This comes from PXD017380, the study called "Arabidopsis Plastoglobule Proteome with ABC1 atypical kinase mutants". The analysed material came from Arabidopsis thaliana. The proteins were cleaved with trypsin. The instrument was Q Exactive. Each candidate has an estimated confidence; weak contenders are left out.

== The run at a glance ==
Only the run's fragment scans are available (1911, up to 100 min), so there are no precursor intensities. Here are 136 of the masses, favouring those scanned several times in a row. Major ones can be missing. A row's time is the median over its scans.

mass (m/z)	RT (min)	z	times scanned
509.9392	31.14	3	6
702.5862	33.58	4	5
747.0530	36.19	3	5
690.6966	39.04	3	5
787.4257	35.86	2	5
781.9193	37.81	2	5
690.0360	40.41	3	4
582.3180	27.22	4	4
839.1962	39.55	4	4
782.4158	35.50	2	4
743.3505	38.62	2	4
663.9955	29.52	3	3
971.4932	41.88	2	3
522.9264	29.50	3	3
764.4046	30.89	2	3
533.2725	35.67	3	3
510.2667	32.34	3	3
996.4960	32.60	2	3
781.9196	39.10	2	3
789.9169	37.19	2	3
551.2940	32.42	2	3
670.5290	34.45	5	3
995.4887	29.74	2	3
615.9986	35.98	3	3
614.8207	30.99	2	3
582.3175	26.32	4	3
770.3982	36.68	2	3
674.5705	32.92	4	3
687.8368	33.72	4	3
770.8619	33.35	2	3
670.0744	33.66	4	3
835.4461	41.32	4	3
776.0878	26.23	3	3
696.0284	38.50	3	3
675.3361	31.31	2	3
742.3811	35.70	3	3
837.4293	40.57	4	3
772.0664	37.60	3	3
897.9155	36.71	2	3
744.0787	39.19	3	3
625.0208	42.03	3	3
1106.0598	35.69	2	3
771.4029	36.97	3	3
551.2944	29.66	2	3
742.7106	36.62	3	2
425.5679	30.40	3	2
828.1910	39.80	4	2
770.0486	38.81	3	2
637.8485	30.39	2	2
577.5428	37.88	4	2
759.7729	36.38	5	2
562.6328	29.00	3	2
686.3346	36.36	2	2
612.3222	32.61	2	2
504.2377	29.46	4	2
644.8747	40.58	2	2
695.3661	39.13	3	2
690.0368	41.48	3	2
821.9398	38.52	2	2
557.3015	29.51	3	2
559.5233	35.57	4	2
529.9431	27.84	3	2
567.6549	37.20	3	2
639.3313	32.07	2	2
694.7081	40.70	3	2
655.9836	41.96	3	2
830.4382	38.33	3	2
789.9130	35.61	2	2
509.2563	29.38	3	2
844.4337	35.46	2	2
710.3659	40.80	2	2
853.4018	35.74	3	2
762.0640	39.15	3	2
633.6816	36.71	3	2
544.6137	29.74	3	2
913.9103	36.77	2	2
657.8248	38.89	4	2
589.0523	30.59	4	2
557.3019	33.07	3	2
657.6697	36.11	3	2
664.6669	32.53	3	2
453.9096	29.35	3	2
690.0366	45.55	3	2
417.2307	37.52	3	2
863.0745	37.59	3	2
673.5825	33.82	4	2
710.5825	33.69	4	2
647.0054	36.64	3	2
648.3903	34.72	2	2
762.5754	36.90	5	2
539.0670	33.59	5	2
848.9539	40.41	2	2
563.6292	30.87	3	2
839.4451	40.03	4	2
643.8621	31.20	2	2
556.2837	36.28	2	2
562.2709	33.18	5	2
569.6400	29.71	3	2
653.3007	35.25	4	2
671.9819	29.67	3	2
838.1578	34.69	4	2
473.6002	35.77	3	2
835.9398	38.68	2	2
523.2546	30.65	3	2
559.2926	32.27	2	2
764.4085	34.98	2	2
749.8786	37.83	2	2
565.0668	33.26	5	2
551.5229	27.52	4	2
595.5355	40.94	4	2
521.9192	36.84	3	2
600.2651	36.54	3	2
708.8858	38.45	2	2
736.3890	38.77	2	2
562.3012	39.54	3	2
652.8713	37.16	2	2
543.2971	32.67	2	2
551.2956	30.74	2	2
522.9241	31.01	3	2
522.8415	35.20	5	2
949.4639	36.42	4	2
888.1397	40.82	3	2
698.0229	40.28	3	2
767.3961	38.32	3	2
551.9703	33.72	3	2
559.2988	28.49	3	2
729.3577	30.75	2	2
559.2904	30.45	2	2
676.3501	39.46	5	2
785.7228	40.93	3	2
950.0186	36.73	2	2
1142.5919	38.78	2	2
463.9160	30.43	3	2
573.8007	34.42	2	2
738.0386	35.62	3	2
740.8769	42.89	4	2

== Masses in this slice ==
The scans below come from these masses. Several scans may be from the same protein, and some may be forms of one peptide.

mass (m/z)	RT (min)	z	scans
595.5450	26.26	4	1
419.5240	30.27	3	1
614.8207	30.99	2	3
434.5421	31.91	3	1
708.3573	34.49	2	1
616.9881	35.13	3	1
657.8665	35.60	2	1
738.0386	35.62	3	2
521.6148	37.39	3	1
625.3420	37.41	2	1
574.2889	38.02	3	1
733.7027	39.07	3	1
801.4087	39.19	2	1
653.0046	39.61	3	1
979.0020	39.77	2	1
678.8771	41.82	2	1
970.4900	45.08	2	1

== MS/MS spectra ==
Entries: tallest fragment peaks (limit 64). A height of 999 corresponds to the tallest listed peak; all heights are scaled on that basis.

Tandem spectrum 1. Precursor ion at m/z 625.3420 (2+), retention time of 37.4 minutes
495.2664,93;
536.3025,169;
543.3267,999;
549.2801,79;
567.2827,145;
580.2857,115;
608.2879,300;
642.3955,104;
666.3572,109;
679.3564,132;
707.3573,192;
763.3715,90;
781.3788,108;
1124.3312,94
Leading candidate: EIIIDVPLASR with an aluminium ion in place of three protons (+23.958 Da); the site is not settled (about even)
From: Photosystem I reaction center subunit III, chloroplastic (PSAF, Q9SHE8), if the peptide is right
Fragment ions: 543.3267 (y5) | 608.2879 (b5) | 642.3955 (y6) | 707.3573 (b6) | 763.3715 (y7-H2O) | 781.3788 (y7)

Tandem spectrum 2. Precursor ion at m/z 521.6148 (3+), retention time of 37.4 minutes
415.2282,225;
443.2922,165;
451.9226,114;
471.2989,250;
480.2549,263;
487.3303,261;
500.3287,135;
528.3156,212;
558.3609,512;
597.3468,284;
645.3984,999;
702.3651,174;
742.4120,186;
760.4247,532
Leading candidate: LPLFGC[+71.0371]TDSAQVLK (highly likely)
From: Ribulose bisphosphate carboxylase small subunit 1A, chloroplastic (RBCS-1A, P10795) (or a close relative)
Fragment ions: 471.2989 (b4) | 487.3303 (y4) | 500.3287 (a5) | 528.3156 (b5) | 558.3609 (y5) | 645.3984 (y6) | 702.3651 (b6) | 742.4120 (y7-H2O) | 760.4247 (y7)

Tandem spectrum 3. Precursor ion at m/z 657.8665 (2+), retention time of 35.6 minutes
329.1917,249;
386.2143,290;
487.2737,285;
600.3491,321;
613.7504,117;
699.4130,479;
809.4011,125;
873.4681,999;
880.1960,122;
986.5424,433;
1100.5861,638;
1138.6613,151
Leading candidate: TLNLC[+71.0371]VLTPNR (highly likely)
From: ATP synthase epsilon chain, chloroplastic (atpE, P09468)
Fragment ions: 386.2143 (y3) | 600.3491 (y5) | 699.4130 (y6) | 873.4681 (y7) | 986.5424 (y8) | 1100.5861 (y9)

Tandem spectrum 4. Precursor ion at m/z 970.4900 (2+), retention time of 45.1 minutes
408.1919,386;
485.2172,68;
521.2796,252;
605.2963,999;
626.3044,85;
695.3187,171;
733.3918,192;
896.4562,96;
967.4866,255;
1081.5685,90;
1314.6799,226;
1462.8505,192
Leading candidate: [-17.0265]-QVQC[+71.0371]ISFIAYKPPSFTG (highly likely)
From: Ribulose bisphosphate carboxylase small subunit 1A, chloroplastic (RBCS-1A, P10795)
Fragment ions: 605.2963 (y6) | 626.3044 (b5) | 695.3187 (b6-H2O) | 733.3918 (y7) | 896.4562 (y8) | 967.4866 (y9) | 1314.6799 (y12)

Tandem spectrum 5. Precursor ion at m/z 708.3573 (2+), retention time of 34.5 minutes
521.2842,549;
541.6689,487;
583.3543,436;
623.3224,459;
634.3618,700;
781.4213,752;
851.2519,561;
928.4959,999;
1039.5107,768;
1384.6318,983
Leading candidate: TNGSQFFIC[+71.0371]TVK (highly likely)
From: Peptidyl-prolyl cis-trans isomerase CYP20-3, chloroplastic (CYP20-3, P34791) (or a close relative)
Fragment ions: 521.2842 (y4) | 634.3618 (y5) | 781.4213 (y6) | 928.4959 (y7) | 1039.5107 (y8-NH3)

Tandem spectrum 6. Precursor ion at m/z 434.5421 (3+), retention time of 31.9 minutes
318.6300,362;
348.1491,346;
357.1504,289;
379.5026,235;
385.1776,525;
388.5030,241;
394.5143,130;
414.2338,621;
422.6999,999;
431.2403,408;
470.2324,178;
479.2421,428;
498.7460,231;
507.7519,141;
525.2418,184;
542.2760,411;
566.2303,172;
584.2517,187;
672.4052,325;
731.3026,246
Leading candidate: NETILFEQQR with an aluminium ion in place of three protons (+23.958 Da); the site is not settled (about even)
From: ATP synthase subunit b, chloroplastic (atpF, P56759), if the peptide is right
Fragment ions: 357.1504 (y5-H2O^2) | 422.6999 (y6^2) | 431.2403 (y3) | 470.2324 (y7-H2O^2) | 479.2421 (y7^2) | 566.2303 (y4-H2O) | 731.3026 (y5)

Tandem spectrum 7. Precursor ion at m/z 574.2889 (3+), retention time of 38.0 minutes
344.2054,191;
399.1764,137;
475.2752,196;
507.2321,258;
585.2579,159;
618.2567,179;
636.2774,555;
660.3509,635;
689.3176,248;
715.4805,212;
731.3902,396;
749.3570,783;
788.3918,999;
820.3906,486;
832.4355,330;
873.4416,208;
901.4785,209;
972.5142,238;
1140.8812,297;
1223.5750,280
Leading candidate: VPFISEDIALEC[+71.0371]EGK (highly likely)
From: Photosystem I reaction center subunit N, chloroplastic (PSAN, P49107)
Fragment ions: 344.2054 (b3) | 507.2321 (y4) | 618.2567 (y5-H2O) | 636.2774 (y5) | 689.3176 (int(PFISED)) | 749.3570 (y6) | 788.3918 (b7) | 820.3906 (y7) | 901.4785 (b8) | 972.5142 (b9)

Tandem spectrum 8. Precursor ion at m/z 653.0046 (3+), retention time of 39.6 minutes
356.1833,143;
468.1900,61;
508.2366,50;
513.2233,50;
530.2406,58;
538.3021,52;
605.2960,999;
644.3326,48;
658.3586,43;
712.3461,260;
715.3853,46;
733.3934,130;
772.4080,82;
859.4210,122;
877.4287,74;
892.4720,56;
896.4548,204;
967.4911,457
Compared with scan 4, this peptide measures about 17.03 Da heavier. Recurring here: that scan's y6, y7, y8 and y9.
Leading candidate: QVQC[+71.0371]ISFIAYKPPSFTG (highly likely)
From: Ribulose bisphosphate carboxylase small subunit 1A, chloroplastic (RBCS-1A, P10795)
Fragment ions: 530.2406 (b4) | 605.2960 (y6) | 712.3461 (b6-H2O) | 715.3853 (y7-H2O) | 733.3934 (y7) | 859.4210 (b7-H2O) | 877.4287 (b7) | 896.4548 (y8) | 967.4911 (y9)

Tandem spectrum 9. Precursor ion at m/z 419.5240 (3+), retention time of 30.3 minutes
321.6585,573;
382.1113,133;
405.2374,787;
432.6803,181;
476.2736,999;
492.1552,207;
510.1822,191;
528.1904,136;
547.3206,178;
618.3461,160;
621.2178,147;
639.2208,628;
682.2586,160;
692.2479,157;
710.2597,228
Leading candidate: ELDEQAAAVMR and an aluminium ion in place of three protons (+23.958 Da), position not fixed by the fragments (about even)
From: AT4g32260/F10M6_100 (PDE334, Q42139), if the peptide is right
Fragment ions: 382.1113 (b3) | 476.2736 (y4) | 618.3461 (y6) | 621.2178 (b5-H2O) | 639.2208 (b5) | 692.2479 (b6-H2O) | 710.2597 (b6)

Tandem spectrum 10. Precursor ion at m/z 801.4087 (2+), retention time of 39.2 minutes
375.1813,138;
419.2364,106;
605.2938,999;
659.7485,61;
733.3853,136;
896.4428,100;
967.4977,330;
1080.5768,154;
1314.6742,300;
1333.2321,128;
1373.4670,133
Relative to scan 8, this peptide measures about 355.19 Da lighter. Recurring here: scan 8's y6, y7, y8 and y9.
Leading candidate: C[+71.0371]ISFIAYKPPSFTG (highly likely)
From: Ribulose bisphosphate carboxylase small subunit 1A, chloroplastic (RBCS-1A, P10795)
Fragment ions: 605.2938 (y6) | 733.3853 (y7) | 896.4428 (y8) | 967.4977 (y9) | 1080.5768 (y10) | 1314.6742 (y12)

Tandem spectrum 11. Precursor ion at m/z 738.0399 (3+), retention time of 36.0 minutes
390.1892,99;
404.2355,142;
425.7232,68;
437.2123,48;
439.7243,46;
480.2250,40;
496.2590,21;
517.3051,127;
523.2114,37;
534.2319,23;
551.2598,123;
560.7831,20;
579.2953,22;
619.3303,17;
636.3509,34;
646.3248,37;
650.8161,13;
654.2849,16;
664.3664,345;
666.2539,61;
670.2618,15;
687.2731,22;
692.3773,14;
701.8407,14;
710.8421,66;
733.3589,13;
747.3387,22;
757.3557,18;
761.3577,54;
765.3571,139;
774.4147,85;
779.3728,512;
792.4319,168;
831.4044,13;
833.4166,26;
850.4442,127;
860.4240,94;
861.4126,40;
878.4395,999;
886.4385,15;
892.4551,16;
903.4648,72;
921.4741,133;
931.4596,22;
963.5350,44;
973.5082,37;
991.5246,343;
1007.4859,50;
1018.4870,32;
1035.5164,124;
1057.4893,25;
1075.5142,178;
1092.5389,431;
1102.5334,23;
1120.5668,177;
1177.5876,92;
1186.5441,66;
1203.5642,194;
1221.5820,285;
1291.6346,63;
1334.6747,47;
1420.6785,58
Leading candidate: unknown

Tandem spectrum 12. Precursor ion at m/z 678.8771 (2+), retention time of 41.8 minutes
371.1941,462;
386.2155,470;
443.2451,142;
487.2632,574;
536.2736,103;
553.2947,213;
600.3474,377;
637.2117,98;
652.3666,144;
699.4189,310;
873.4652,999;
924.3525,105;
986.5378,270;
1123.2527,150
Compared with scan 3, this peptide measures about 42.02 Da heavier. The peaks in common include that scan's y3, y5, y6, y7 and y8.
Leading candidate: [+42.0106]-TLNLC[+71.0371]VLTPNR (highly likely)
From: ATP synthase epsilon chain, chloroplastic (atpE, P09468)
Fragment ions: 371.1941 (b3) | 386.2155 (y3) | 487.2632 (y4) | 600.3474 (y5) | 699.4189 (y6) | 873.4652 (y7) | 986.5378 (y8)

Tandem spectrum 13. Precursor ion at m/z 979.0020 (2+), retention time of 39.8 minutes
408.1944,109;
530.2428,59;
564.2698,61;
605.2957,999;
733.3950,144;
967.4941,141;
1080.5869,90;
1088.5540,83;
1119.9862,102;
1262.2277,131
Same neutral mass as scan 8, at another charge and at about the same time. Shared peaks include scan 8's b4, y6, y7 and y9.
Leading candidate: QVQC[+71.0371]ISFIAYKPPSFTG (highly likely)
From: Ribulose bisphosphate carboxylase small subunit 1A, chloroplastic (RBCS-1A, P10795)
Fragment ions: 530.2428 (b4) | 605.2957 (y6) | 733.3950 (y7) | 967.4941 (y9) | 1080.5869 (y10)

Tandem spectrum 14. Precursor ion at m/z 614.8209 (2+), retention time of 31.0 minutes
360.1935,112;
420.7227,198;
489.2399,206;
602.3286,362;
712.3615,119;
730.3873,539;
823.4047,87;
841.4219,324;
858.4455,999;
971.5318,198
Leading candidate: EGAIQQLENAR (almost certain)
From: ATP synthase subunit b, chloroplastic (atpF, P56759)
Fragment ions: 420.7227 (y7-H2O^2) | 489.2399 (y4) | 602.3286 (y5) | 730.3873 (y6) | 841.4219 (y7-NH3) | 858.4455 (y7) | 971.5318 (y8)

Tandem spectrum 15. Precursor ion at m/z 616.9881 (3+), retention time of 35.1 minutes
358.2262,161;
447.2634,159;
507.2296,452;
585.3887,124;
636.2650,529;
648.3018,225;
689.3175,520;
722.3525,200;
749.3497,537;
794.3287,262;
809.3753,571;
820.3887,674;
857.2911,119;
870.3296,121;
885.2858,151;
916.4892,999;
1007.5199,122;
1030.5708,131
Against scan 7, the neutral mass is about 128.10 Da heavier. Recurring here: scan 7's y4, y5, y6 and y7. Moved by the same mass: that scan's b7 to 916.4892 (b8 here).
Leading candidate: KVPFISEDIALEC[+71.0371]EGK (highly likely)
From: Photosystem I reaction center subunit N, chloroplastic (PSAN, P49107)
Fragment ions: 507.2296 (y4) | 636.2650 (y5) | 689.3175 (int(PFISED)) | 749.3497 (y6) | 820.3887 (y7) | 916.4892 (b8)

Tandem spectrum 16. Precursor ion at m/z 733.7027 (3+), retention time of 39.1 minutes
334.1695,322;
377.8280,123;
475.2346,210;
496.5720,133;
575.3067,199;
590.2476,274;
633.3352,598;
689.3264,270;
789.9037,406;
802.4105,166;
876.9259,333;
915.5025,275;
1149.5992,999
Leading candidate: YGLLC[+71.0371]GSDGLPHLIVN[+0.9840]GDQR (highly likely)
From: Photosystem I reaction center subunit III, chloroplastic (PSAF, Q9SHE8)
Fragment ions: 334.1695 (b3) | 475.2346 (y4) | 575.3067 (y10^2) | 590.2476 (y5) | 689.3264 (y6) | 789.9037 (y15^2) | 802.4105 (y7) | 876.9259 (y16^2) | 915.5025 (y8) | 1149.5992 (y10)

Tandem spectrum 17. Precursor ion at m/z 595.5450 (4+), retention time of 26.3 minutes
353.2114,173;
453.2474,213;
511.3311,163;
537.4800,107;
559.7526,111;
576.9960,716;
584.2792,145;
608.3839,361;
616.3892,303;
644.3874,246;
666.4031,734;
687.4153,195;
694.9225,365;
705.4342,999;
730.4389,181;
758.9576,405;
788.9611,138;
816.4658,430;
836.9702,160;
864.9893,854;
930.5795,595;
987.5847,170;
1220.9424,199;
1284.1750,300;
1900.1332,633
Leading candidate: not identified

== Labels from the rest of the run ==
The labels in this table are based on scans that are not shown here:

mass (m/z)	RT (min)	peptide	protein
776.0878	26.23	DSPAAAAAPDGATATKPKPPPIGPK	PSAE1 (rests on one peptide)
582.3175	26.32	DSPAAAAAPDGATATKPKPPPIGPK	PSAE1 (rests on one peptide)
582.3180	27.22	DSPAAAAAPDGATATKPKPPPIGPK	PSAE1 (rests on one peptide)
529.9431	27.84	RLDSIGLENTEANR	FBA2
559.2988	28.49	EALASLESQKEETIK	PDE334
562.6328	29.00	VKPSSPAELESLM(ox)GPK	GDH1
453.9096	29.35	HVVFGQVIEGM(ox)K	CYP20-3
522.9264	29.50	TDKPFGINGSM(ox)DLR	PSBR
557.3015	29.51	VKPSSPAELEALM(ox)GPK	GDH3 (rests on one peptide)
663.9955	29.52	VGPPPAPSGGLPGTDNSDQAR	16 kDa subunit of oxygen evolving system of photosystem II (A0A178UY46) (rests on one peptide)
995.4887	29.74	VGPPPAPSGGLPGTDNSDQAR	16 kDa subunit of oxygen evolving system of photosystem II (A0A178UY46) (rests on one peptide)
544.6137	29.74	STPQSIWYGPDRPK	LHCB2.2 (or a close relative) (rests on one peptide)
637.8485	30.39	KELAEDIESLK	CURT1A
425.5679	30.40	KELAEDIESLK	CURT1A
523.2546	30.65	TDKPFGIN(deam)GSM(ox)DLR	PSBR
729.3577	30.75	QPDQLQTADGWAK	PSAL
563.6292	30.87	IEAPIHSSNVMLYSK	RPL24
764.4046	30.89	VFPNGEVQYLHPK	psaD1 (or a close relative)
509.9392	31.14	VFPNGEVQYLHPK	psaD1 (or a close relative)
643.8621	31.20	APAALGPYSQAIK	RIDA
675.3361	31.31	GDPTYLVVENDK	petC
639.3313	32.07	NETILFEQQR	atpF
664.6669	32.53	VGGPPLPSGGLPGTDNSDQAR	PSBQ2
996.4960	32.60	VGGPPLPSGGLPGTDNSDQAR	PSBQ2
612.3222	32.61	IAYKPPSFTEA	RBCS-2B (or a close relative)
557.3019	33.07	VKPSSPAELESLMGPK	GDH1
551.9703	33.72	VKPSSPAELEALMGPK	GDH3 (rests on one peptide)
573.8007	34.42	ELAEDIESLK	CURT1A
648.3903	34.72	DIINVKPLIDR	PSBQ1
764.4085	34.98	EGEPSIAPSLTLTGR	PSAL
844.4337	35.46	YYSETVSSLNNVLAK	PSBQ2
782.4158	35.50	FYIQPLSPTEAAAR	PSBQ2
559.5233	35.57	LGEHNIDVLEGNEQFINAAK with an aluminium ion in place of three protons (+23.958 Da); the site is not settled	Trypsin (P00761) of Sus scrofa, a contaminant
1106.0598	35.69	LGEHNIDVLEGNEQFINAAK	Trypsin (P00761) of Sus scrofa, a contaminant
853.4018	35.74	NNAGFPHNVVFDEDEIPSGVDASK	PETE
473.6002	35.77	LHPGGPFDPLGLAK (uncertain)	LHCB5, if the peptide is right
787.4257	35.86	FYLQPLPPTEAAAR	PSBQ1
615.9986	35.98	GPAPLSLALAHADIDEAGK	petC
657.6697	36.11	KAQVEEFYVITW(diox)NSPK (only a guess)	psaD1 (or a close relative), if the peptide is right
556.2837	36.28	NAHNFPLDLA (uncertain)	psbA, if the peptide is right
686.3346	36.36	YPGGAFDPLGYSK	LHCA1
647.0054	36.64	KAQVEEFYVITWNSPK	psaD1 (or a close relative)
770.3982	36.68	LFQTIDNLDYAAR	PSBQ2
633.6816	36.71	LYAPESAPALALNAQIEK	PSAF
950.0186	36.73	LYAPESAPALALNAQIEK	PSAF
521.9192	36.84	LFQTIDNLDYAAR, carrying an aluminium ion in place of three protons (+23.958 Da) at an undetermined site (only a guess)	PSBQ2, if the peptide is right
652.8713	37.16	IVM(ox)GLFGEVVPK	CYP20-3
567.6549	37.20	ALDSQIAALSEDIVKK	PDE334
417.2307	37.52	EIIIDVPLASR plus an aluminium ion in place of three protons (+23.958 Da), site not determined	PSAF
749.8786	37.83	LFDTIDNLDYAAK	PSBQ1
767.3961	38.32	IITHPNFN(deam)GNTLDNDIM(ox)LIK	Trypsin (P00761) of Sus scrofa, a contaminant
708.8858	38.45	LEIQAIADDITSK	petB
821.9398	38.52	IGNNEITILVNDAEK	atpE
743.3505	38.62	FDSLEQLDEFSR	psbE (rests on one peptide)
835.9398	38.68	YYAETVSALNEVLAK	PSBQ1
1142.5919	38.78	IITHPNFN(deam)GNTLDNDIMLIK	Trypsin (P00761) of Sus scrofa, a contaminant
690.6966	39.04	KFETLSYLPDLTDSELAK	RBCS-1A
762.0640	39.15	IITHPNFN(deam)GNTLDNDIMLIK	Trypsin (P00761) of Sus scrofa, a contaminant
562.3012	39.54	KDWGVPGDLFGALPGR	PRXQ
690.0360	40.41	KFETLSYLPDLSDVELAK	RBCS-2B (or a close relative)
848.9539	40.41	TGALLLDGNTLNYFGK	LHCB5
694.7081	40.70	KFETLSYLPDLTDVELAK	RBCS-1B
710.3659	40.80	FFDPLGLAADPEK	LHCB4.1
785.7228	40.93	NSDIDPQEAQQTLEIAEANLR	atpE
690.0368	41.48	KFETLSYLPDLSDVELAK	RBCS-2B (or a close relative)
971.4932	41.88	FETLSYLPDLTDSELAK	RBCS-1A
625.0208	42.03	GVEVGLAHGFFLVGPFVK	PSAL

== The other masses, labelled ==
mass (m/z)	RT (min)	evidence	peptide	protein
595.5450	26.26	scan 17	no label	-
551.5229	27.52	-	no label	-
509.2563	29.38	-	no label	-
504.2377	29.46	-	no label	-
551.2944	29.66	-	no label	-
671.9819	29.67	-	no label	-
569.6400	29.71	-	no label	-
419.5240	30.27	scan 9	ELDEQAAAVMR, carrying an aluminium ion in place of three protons (+23.958 Da) at an undetermined site (only a guess)	PDE334, if the peptide is right
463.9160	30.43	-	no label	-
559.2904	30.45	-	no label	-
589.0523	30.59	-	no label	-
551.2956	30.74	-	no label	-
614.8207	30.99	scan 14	EGAIQQLENAR	atpF
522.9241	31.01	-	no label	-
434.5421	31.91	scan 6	NETILFEQQR + an aluminium ion in place of three protons (+23.958 Da) (site open) (only a guess)	atpF, if the peptide is right
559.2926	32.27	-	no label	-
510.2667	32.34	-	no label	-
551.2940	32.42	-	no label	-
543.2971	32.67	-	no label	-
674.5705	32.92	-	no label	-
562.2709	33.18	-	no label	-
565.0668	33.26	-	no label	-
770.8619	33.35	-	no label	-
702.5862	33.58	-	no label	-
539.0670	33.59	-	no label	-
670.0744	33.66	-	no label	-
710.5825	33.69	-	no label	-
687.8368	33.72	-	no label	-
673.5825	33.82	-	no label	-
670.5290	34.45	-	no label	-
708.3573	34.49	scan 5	TNGSQFFIC[+71.0371]TVK	CYP20-3 (or a close relative)
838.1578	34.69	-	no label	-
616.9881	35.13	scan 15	KVPFISEDIALEC[+71.0371]EGK	PSAN
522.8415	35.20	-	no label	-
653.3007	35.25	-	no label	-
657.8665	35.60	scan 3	TLNLC[+71.0371]VLTPNR	atpE
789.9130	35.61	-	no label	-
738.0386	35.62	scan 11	no label	-
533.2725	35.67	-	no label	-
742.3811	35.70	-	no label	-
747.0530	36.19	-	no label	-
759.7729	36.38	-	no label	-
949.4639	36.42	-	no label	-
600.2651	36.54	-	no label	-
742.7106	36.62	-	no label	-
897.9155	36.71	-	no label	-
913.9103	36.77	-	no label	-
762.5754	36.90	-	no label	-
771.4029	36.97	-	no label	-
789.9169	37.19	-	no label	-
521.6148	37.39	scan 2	LPLFGC[+71.0371]TDSAQVLK	RBCS-1A (or a close relative)
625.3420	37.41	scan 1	EIIIDVPLASR + an aluminium ion in place of three protons (+23.958 Da) (site open) (only a guess)	PSAF, if the peptide is right
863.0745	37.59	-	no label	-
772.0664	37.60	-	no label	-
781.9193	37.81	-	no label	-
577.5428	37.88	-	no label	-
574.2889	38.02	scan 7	VPFISEDIALEC[+71.0371]EGK	PSAN
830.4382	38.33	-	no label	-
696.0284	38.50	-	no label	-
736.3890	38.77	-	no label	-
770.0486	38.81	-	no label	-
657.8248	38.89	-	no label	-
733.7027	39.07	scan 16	YGLLC[+71.0371]GSDGLPHLIVN[+0.9840]GDQR	PSAF
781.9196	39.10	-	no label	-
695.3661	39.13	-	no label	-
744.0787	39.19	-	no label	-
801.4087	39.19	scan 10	C[+71.0371]ISFIAYKPPSFTG	RBCS-1A
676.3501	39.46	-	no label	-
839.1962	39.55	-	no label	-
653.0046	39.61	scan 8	QVQC[+71.0371]ISFIAYKPPSFTG	RBCS-1A
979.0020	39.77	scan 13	QVQC[+71.0371]ISFIAYKPPSFTG	RBCS-1A
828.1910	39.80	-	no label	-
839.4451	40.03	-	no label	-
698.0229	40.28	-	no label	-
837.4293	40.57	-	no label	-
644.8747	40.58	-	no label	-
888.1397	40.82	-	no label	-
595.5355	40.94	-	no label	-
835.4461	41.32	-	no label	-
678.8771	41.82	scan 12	[+42.0106]-TLNLC[+71.0371]VLTPNR	atpE
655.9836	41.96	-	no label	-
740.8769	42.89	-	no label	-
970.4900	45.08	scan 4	[-17.0265]-QVQC[+71.0371]ISFIAYKPPSFTG	RBCS-1A
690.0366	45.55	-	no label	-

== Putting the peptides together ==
- Scans 2, 4, 8, 10 and 13: 3 peptides of Ribulose bisphosphate carboxylase small subunit 1A, chloroplastic (RBCS-1A, P10795). These scans cover residues 127-140 and 164-180 of its 180 residues. 1 of the peptides could also come from a close relative.
- Scans 7 and 15: 2 peptides of Photosystem I reaction center subunit N, chloroplastic (PSAN, P49107). These scans cover residues 143-158 of its 171 residues.